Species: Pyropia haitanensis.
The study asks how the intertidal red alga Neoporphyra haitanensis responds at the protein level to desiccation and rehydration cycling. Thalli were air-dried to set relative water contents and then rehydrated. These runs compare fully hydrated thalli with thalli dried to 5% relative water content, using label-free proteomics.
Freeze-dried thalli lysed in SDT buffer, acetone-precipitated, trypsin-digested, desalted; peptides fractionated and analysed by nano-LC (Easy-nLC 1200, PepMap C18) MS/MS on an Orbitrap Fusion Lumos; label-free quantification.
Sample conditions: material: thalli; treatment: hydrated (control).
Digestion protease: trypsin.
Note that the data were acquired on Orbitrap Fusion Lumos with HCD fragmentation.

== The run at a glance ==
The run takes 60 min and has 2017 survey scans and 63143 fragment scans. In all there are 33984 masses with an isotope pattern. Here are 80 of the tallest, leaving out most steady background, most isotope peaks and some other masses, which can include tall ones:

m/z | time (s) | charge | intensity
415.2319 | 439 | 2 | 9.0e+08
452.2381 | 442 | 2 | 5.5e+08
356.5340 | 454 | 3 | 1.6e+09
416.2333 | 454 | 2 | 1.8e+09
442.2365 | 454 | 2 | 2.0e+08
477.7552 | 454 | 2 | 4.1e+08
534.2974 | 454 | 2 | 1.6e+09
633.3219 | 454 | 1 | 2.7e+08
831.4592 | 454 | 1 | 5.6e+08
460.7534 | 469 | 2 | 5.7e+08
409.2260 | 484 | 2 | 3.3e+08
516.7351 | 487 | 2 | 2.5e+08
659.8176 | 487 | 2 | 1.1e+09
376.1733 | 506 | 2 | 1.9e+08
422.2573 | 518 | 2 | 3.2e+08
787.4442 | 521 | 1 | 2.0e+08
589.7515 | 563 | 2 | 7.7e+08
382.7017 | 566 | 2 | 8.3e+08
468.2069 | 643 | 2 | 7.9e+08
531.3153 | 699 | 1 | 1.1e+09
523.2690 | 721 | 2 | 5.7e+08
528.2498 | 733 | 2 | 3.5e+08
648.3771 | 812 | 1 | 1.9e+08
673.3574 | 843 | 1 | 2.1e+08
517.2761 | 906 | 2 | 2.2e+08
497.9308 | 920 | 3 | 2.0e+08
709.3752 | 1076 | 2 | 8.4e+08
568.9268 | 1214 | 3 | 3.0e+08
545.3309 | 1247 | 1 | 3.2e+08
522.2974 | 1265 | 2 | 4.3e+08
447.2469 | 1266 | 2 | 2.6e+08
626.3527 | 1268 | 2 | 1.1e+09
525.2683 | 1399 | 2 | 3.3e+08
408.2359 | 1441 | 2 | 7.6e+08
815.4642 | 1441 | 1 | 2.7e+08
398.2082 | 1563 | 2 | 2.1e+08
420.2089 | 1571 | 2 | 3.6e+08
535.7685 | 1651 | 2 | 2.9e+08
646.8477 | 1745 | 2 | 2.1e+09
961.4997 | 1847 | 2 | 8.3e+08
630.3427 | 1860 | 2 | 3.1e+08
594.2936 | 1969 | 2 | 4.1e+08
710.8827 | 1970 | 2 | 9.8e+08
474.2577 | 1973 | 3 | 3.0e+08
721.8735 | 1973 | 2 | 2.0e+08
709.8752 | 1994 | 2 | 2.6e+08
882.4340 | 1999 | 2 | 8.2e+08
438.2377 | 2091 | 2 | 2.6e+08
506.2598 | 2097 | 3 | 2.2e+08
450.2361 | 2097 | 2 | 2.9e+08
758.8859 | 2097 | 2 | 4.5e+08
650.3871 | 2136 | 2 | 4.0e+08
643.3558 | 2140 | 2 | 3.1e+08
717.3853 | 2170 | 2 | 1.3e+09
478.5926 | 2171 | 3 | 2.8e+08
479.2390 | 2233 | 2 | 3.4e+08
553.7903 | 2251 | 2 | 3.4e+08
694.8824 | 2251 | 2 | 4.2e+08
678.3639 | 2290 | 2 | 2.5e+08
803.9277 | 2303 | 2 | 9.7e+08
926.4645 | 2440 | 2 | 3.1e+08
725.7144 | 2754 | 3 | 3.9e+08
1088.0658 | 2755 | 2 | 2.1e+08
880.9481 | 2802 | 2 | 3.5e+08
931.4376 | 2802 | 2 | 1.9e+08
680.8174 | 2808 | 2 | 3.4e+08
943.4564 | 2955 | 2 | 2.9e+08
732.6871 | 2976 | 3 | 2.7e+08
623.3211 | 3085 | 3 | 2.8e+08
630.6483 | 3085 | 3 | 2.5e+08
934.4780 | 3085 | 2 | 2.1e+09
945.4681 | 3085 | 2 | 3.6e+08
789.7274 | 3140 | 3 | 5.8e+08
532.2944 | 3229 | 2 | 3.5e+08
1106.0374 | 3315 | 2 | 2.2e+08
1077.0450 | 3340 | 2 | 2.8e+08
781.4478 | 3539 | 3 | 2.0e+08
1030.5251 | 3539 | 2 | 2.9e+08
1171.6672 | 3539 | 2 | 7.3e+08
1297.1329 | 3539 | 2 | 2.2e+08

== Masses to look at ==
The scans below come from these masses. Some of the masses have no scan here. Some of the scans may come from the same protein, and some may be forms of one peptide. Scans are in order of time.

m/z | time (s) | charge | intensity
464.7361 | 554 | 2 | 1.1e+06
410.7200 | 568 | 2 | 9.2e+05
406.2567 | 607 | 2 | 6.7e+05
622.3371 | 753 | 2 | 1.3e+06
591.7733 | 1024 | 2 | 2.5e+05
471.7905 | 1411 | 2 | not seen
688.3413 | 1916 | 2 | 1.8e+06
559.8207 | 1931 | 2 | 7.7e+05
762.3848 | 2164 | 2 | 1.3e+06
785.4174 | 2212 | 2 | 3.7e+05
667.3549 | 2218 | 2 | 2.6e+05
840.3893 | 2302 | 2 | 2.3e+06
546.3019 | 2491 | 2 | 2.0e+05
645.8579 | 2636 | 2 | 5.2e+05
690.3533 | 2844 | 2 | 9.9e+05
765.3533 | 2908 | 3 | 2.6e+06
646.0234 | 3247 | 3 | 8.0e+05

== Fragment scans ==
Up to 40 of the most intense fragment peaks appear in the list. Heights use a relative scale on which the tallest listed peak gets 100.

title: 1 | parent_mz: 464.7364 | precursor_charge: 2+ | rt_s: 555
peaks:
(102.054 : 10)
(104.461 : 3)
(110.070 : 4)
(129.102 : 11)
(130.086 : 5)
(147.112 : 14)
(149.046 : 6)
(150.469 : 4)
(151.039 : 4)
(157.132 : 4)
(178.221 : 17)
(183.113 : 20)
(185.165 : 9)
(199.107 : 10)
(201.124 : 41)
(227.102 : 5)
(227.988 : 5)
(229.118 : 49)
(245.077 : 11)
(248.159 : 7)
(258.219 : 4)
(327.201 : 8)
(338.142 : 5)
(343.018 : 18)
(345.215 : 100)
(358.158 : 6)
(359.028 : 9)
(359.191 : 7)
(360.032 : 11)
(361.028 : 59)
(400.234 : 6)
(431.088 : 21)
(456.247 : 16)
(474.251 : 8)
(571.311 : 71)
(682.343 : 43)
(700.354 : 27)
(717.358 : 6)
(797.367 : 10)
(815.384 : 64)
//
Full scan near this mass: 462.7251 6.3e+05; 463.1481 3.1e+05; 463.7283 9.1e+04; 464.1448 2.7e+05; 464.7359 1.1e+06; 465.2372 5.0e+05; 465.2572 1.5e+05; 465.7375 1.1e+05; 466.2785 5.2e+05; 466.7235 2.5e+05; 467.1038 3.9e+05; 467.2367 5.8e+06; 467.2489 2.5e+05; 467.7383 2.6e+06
Best candidate: LDEPEPTK
Match confidence: 99%
Source protein: Uncharacterized protein (I4F81_012683, A0ACC3CJT7, Pyropia yezoensis)
Annotated peaks: 102.054 (Imm-E); 129.102 (y1-H2O); 130.086 (y1-NH3); 147.112 (y1); 199.107 (internal-PT); 201.124 (a2); 227.102 (internal-EP); 229.118 (b2); 245.077 (internal-DE); 248.159 (y2); 327.201 (y3-H2O); 345.215 (y3); 358.158 (b3); 456.247 (y4-H2O); 474.251 (y4); 571.311 (y5); 682.343 (y6-H2O); 700.354 (y6); 797.367 (y7-H2O); 815.384 (y7)

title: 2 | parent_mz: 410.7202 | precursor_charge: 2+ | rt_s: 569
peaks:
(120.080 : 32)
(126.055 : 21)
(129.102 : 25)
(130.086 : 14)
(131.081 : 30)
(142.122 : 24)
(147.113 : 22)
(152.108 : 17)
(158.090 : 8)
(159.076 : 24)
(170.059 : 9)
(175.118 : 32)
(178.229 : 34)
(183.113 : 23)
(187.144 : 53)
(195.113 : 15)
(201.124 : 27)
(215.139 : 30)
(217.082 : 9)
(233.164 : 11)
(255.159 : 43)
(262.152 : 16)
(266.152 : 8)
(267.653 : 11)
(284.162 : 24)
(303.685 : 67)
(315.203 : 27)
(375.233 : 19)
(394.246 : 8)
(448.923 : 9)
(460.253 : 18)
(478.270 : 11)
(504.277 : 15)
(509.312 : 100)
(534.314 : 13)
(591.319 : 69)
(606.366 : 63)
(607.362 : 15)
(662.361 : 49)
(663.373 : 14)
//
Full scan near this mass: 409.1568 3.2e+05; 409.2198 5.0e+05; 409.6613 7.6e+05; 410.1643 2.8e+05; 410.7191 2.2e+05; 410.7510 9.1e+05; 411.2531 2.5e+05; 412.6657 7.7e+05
Best candidate: SAAGPVYR
Match confidence: 75%
Source protein: Uncharacterized protein (I4F81_003420, A0ACC3BTA4, Pyropia yezoensis), if the peptide is right
Annotated peaks: 131.081 (a2); 158.090 (y1-NH3); 159.076 (b2); 175.118 (y1); 267.653 (y4++); 591.319 (y5); 662.361 (y6)

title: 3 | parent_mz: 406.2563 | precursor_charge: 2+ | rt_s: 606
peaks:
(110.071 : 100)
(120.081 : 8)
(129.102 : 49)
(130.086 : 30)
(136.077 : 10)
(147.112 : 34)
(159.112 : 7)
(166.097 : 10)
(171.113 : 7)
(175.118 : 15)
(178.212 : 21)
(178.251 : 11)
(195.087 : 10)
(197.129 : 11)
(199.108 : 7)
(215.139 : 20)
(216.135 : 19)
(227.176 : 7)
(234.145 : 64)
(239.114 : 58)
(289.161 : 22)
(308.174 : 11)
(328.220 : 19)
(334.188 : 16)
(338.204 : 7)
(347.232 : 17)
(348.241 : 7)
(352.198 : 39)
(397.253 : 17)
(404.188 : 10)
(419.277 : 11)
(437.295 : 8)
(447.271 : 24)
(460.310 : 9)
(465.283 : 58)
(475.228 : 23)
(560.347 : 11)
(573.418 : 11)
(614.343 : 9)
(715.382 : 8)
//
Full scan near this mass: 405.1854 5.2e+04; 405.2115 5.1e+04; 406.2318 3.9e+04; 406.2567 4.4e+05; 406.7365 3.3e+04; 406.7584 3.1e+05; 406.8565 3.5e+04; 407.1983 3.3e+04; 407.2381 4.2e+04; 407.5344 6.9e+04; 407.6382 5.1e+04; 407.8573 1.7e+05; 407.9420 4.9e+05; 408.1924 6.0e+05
Best candidate: HTIIISK
Match confidence: 98%
Source protein: Uncharacterized protein (I4F81_010996, A0ACC3CEI2, Pyropia yezoensis)
Annotated peaks: 110.071 (Imm-H); 129.102 (y1-H2O); 130.086 (y1-NH3); 147.112 (y1); 197.129 (internal-TI-H2O); 215.139 (internal-TI); 216.135 (y2-H2O); 227.176 (internal-II); 234.145 (y2); 239.114 (b2); 334.188 (b3-H2O); 347.232 (y3); 352.198 (b3); 397.253 (parent-H2O++); 447.271 (b4-H2O); 460.310 (y4); 465.283 (b4)

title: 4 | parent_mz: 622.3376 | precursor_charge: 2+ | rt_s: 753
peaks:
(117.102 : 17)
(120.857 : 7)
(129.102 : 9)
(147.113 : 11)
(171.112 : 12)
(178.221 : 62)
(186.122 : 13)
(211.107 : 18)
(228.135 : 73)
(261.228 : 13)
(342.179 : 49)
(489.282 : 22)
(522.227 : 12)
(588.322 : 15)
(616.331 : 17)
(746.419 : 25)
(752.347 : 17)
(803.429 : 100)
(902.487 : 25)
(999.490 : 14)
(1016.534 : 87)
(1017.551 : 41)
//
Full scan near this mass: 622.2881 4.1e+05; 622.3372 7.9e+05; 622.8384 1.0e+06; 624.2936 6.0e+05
Best candidate: VQNVGGTVDQVK
Match confidence: 90%
Source protein: Uncharacterized protein (I4F81_003420, A0ACC3BTA4, Pyropia yezoensis)
Annotated peaks: 129.102 (y1-H2O); 147.113 (y1); 211.107 (b2-NH3); 228.135 (b2); 342.179 (b3); 746.419 (y7); 803.429 (y8); 902.487 (y9); 1016.534 (y10)

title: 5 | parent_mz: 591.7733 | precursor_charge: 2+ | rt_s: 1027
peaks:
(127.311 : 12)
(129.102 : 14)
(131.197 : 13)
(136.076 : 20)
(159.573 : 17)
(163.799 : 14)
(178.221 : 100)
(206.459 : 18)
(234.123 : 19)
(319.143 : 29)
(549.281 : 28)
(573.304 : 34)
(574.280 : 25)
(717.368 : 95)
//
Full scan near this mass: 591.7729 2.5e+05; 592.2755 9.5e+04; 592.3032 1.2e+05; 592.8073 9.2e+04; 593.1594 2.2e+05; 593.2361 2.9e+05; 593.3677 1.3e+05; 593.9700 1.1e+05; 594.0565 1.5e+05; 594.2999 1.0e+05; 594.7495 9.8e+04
Best candidate: NFGM[+15.9949]PAPGGYR
Match confidence: 75%
Source protein: Acetyl-coenzyme A carboxylase carboxyl transferase subunit alpha (accA, Q1XDB6, Pyropia yezoensis), if the peptide is right
Annotated peaks: 136.076 (Imm-Y); 234.123 (a2); 319.143 (b3); 549.281 (y5); 717.368 (y7)

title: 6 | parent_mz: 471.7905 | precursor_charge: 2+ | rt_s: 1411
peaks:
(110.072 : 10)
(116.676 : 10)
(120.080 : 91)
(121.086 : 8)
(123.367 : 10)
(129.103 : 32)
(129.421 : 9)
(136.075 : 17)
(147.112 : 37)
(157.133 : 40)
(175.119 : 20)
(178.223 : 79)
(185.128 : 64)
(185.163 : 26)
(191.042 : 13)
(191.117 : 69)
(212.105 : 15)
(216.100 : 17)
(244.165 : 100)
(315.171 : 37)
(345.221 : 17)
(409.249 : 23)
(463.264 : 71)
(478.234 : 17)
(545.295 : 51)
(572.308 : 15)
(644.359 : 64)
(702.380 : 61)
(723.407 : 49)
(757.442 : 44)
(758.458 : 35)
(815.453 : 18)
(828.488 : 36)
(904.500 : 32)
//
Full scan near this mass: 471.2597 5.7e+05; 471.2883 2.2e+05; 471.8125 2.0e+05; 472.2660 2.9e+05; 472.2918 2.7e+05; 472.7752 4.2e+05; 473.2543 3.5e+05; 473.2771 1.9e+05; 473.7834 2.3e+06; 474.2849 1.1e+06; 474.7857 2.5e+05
Best candidate: IALVAETPK at M+1
Match confidence: 99%
Source protein: Uncharacterized protein (I4F81_008640, A0ACC3C812, Pyropia yezoensis)
Annotated peaks: 129.103 (y1-H2O); 147.112 (y1); 157.133 (a2); 185.128 (b2); 244.165 (y2); 545.295 (y5); 644.359 (y6); 757.442 (y7); 828.488 (y8)

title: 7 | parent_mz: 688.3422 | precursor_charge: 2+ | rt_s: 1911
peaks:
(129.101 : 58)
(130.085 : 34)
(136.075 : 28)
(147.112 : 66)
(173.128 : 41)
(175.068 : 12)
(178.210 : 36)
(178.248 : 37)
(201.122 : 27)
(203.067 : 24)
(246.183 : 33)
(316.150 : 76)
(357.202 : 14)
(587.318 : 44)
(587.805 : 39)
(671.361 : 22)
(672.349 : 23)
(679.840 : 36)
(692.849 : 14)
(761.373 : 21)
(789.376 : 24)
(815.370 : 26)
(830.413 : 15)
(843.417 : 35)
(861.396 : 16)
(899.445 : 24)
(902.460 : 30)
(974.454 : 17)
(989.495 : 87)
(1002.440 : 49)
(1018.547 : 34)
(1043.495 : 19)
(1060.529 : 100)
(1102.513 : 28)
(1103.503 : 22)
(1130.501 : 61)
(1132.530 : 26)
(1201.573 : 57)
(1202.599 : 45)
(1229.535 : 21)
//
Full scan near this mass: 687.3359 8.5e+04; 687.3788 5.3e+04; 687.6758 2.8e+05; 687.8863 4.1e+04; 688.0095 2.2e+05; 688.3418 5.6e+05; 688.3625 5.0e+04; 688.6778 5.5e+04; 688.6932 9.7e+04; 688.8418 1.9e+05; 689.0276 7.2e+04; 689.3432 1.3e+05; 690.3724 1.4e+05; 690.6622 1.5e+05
Best candidate: SDIASLTYEQVK with a sodium ion in place of a proton (+21.982 Da) (unlocalised)
Match confidence: 90%
Source protein: Uncharacterized protein (I4F81_007518, A0ACC3C4B0, Pyropia yezoensis)
Annotated peaks: 129.101 (y1-H2O); 130.085 (y1-NH3); 136.075 (Imm-Y); 147.112 (y1); 173.128 (internal-SL-CO); 175.068 (a2); 201.122 (internal-SL); 203.067 (b2); 246.183 (y2); 316.150 (b3); 587.318 (y10++); 789.376 (y6); 902.460 (y7); 989.495 (y8); 1002.440 (b9); 1043.495 (y9-NH3); 1060.529 (y9); 1130.501 (b10)

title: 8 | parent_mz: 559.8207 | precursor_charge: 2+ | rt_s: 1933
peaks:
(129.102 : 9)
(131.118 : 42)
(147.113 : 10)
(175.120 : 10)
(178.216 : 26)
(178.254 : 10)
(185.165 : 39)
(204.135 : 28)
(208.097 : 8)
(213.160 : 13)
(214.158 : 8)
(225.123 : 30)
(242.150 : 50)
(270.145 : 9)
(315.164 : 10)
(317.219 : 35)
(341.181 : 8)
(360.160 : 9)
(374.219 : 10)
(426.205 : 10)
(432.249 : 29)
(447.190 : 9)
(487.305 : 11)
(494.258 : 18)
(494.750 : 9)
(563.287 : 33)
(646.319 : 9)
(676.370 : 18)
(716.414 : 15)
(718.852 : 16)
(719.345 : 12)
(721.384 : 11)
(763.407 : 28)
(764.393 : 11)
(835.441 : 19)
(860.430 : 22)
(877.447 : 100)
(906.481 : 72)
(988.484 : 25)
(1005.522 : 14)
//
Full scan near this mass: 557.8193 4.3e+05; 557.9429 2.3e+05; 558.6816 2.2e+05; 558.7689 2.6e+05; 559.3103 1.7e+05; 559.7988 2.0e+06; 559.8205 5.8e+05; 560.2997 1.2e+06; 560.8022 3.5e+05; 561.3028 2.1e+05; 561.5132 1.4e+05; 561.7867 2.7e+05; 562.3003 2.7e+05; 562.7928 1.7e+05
Best candidate: LVANSFLAQR
Match confidence: 80%
Source protein: Uncharacterized protein (I4F81_008640, A0ACC3C812, Pyropia yezoensis), if the peptide is right
Annotated peaks: 175.120 (y1); 185.165 (a2); 213.160 (b2); 374.219 (y3); 487.305 (y4); 835.441 (y7); 906.481 (y8)
Probably co-isolated: LQNSLMDIGK [z=2] - 147.113 (y1); 204.135 (y2); 242.150 (b2); 317.219 (y3); 432.249 (y4); 563.287 (y5); 676.370 (y6); 763.407 (y7); 877.447 (y8)

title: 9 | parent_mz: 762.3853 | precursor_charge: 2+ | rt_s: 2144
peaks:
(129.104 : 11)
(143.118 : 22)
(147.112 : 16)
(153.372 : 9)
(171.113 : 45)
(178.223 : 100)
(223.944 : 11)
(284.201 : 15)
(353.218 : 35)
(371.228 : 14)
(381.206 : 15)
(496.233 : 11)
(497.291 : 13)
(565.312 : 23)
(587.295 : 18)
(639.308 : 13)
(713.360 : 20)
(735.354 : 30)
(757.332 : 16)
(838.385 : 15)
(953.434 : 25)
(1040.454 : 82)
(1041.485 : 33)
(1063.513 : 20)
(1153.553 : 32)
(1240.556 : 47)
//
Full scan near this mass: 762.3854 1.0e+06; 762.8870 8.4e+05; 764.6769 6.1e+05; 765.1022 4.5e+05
Best candidate: AVLSISDAEAADAYK
Match confidence: 99%
Source protein: Uncharacterized protein (I4F81_003420, A0ACC3BTA4, Pyropia yezoensis)
Annotated peaks: 129.104 (y1-H2O); 143.118 (a2); 147.112 (y1); 171.113 (b2); 284.201 (b3); 353.218 (b4-H2O); 371.228 (b4); 381.206 (y3); 496.233 (y4); 838.385 (y8); 953.434 (y9); 1040.454 (y10); 1153.553 (y11); 1240.556 (y12)

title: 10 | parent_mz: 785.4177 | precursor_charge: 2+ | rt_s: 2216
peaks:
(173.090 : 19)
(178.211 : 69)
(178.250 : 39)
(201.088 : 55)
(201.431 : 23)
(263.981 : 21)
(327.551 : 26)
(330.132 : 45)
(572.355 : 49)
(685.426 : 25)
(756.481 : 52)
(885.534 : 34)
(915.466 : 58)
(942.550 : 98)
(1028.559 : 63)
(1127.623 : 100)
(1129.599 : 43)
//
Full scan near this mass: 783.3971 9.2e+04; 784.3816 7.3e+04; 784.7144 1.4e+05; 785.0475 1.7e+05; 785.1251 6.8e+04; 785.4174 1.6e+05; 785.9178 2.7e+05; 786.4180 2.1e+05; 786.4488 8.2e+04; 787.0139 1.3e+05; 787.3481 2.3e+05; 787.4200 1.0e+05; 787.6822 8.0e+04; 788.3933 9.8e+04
Best candidate: AEELGQGEAIAVNLR
Match confidence: 99%
Source protein: Acetyl-coenzyme A carboxylase carboxyl transferase subunit alpha (accA, Q1XDB6, Pyropia yezoensis)
Annotated peaks: 173.090 (a2); 201.088 (b2); 330.132 (b3); 572.355 (y5); 685.426 (y6); 756.481 (y7); 885.534 (y8); 942.550 (y9); 1127.623 (y11)

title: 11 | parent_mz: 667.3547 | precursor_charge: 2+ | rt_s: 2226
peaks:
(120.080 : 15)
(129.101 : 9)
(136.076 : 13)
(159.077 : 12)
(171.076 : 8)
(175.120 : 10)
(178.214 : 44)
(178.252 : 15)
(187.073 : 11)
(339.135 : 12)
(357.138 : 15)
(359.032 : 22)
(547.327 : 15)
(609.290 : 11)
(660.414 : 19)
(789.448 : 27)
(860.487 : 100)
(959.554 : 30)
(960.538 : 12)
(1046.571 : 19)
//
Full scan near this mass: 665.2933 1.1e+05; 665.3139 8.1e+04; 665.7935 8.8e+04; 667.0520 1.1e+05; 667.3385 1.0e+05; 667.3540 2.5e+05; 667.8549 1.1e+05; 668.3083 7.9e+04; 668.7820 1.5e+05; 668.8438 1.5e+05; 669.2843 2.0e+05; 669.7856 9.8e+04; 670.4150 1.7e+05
Best candidate: ADTSVAELSTALR
Match confidence: 99%
Source protein: Uncharacterized protein (I4F81_003420, A0ACC3BTA4, Pyropia yezoensis)
Annotated peaks: 159.077 (a2); 175.120 (y1); 187.073 (b2); 357.138 (b4-H2O); 547.327 (y5); 660.414 (y6); 789.448 (y7); 860.487 (y8); 959.554 (y9); 1046.571 (y10)

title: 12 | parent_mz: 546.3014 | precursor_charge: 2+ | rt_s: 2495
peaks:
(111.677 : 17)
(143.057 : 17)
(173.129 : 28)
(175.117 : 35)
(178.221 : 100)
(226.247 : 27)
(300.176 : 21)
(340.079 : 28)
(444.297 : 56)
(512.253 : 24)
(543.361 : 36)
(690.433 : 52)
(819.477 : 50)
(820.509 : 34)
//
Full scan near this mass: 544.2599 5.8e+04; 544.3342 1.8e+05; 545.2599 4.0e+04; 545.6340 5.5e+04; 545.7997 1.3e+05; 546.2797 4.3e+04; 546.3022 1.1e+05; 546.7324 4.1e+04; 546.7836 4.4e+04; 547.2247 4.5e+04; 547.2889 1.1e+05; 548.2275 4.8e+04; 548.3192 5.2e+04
Best candidate: GDVEFVGVLR at M+1
Match confidence: 99%
Source protein: Uncharacterized protein (I4F81_002749, A0ACC3BQA5, Pyropia yezoensis)
Annotated peaks: 175.117 (y1); 444.297 (y4); 543.361 (y5); 690.433 (y6); 819.477 (y7)

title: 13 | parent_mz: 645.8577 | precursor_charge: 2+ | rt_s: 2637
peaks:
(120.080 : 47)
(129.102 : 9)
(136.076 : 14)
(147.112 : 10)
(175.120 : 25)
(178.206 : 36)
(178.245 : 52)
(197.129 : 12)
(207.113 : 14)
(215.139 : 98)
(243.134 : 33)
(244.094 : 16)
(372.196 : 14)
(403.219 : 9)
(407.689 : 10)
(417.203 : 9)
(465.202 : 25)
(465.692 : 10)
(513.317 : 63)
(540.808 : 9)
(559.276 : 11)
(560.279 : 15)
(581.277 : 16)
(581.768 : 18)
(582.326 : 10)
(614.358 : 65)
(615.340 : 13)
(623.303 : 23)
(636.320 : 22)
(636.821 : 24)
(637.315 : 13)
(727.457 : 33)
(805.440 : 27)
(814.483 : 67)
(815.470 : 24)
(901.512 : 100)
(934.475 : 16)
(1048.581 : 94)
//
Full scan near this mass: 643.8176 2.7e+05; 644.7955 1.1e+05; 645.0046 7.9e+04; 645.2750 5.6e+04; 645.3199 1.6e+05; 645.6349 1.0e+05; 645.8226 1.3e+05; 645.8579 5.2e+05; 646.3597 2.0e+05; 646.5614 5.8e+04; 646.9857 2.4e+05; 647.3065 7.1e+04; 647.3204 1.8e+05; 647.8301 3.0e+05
Best candidate: EIFSSLTPLQR
Match confidence: 99%
Source protein: Acetyl-coenzyme A carboxylase carboxyl transferase subunit alpha (accA, Q1XDB6, Pyropia yezoensis)
Annotated peaks: 120.080 (Imm-F); 175.120 (y1); 215.139 (a2); 243.134 (b2); 372.196 (b3-H2O); 513.317 (y4); 614.358 (y5); 727.457 (y6); 814.483 (y7); 901.512 (y8); 1048.581 (y9)

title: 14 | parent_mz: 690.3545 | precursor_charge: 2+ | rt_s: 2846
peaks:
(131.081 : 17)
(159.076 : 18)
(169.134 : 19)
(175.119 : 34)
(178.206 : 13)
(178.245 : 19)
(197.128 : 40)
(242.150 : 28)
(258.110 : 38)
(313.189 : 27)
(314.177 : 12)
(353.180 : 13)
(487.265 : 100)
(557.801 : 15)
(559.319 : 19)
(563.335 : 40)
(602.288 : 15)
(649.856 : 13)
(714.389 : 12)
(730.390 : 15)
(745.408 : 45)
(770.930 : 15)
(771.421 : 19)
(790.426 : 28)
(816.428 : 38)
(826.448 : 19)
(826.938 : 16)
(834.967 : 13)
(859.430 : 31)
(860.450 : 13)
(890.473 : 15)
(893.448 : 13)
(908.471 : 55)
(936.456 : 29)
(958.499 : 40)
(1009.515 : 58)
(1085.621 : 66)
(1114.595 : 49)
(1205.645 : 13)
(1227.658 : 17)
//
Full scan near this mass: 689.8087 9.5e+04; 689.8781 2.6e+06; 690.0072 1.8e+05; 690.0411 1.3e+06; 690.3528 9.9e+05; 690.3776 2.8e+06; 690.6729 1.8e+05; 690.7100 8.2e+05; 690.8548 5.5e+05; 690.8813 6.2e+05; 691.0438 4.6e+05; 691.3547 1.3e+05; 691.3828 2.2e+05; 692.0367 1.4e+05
Best candidate: AADLTYWELAAR
Match confidence: 99%
Source protein: Uncharacterized protein (I4F81_008640, A0ACC3C812, Pyropia yezoensis)
Annotated peaks: 175.119 (y1); 258.110 (b3); 353.180 (b4-H2O); 559.319 (y5); 745.408 (y6); 908.471 (y7); 1009.515 (y8)

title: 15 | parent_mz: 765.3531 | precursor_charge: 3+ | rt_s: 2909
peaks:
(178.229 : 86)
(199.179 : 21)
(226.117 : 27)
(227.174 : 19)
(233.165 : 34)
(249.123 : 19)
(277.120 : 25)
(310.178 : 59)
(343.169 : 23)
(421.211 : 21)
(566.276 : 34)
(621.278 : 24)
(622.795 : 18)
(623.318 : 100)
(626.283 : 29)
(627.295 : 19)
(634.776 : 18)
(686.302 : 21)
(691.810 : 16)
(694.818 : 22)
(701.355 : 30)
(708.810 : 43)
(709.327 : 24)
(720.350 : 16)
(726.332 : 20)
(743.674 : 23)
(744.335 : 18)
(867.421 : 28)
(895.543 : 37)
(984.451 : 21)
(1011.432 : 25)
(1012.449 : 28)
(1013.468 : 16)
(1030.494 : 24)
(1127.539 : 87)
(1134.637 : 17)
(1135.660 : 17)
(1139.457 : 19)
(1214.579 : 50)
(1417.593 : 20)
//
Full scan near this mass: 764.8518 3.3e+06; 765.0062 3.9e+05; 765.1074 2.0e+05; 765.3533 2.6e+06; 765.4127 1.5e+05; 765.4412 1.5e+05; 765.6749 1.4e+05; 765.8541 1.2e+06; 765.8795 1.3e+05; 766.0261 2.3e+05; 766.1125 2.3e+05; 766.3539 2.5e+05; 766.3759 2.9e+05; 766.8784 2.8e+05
Best candidate: no peptide assigned

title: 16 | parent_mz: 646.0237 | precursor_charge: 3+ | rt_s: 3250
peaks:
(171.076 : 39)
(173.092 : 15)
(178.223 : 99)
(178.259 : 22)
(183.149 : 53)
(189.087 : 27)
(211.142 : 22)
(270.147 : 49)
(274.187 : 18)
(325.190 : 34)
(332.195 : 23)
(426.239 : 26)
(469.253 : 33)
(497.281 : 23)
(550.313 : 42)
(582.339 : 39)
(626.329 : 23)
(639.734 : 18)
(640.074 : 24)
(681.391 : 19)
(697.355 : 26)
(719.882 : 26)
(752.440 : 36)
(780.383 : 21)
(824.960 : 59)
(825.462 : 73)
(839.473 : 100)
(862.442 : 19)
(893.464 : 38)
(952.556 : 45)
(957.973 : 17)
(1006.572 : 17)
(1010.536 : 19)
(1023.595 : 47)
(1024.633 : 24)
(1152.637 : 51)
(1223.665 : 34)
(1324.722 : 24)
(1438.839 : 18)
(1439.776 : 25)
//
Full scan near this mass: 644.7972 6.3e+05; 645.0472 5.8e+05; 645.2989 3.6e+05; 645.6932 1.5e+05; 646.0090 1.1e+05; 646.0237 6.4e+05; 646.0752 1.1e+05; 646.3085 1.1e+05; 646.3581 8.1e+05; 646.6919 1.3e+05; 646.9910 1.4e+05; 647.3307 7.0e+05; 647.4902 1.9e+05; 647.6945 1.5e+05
Best candidate: STVPINTAEAISAVLHGAGK
Match confidence: 99%
Source protein: Uncharacterized protein (I4F81_008640, A0ACC3C812, Pyropia yezoensis)
Annotated peaks: 171.076 (b2-H2O); 173.092 (internal-TA); 183.149 (internal-PI-CO); 189.087 (b2); 211.142 (internal-PI); 270.147 (b3-H2O); 325.190 (internal-PIN); 332.195 (y4); 469.253 (y5); 582.339 (y6); 681.391 (y7); 719.882 (y15++); 752.440 (y8); 824.960 (y17++); 825.462 (y17++ isotope); 839.473 (y9); 952.556 (y10); 1006.572 (y11-NH3); 1023.595 (y11); 1152.637 (y12); 1223.665 (y13); 1324.722 (y14)

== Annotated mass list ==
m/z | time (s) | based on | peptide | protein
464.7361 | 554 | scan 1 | LDEPEPTK | Uncharacterized protein (A0ACC3CJT7)
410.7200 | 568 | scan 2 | SAAGPVYR (uncertain) | Uncharacterized protein (A0ACC3BTA4), if the peptide is right
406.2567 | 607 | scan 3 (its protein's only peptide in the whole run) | HTIIISK | Uncharacterized protein (A0ACC3CEI2) (rests on one peptide)
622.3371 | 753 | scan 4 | VQNVGGTVDQVK | Uncharacterized protein (A0ACC3BTA4)
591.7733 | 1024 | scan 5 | NFGM[+15.9949]PAPGGYR (uncertain) | accA, if the peptide is right
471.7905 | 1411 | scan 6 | IALVAETPK at M+1 | Uncharacterized protein (A0ACC3C812)
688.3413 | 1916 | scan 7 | SDIASLTYEQVK + a sodium ion in place of a proton (+21.982 Da) (site open) | Uncharacterized protein (A0ACC3C4B0)
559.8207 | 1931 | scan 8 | LVANSFLAQR (uncertain) | Uncharacterized protein (A0ACC3C812), if the peptide is right
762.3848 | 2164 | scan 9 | AVLSISDAEAADAYK | Uncharacterized protein (A0ACC3BTA4)
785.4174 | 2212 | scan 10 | AEELGQGEAIAVNLR | accA
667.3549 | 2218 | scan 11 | ADTSVAELSTALR | Uncharacterized protein (A0ACC3BTA4)
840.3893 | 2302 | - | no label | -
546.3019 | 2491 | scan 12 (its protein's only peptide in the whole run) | GDVEFVGVLR at M+1 | Uncharacterized protein (A0ACC3BQA5) (rests on one peptide)
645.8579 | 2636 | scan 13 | EIFSSLTPLQR | accA
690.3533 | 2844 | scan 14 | AADLTYWELAAR | Uncharacterized protein (A0ACC3C812)
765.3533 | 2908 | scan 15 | no label | -
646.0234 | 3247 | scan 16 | STVPINTAEAISAVLHGAGK | Uncharacterized protein (A0ACC3C812)

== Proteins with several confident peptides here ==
- Scans 4, 9 and 11: 3 peptides of Uncharacterized protein (I4F81_003420, A0ACC3BTA4, Pyropia yezoensis). These scans cover residues 418-429, 512-526 and 988-1000 of its 1063 residues. Scan 2 may belong here too.
- Scans 6, 14 and 16: 3 peptides of Uncharacterized protein (I4F81_008640, A0ACC3C812, Pyropia yezoensis). These scans cover residues 114-125, 127-135 and 141-160 of its 482 residues. Scan 8 may belong here too.
- Scans 10 and 13: 2 peptides of Acetyl-coenzyme A carboxylase carboxyl transferase subunit alpha (accA, Q1XDB6, Pyropia yezoensis). These scans cover residues 55-65 and 174-188 of its 324 residues. Scan 5 may belong here too.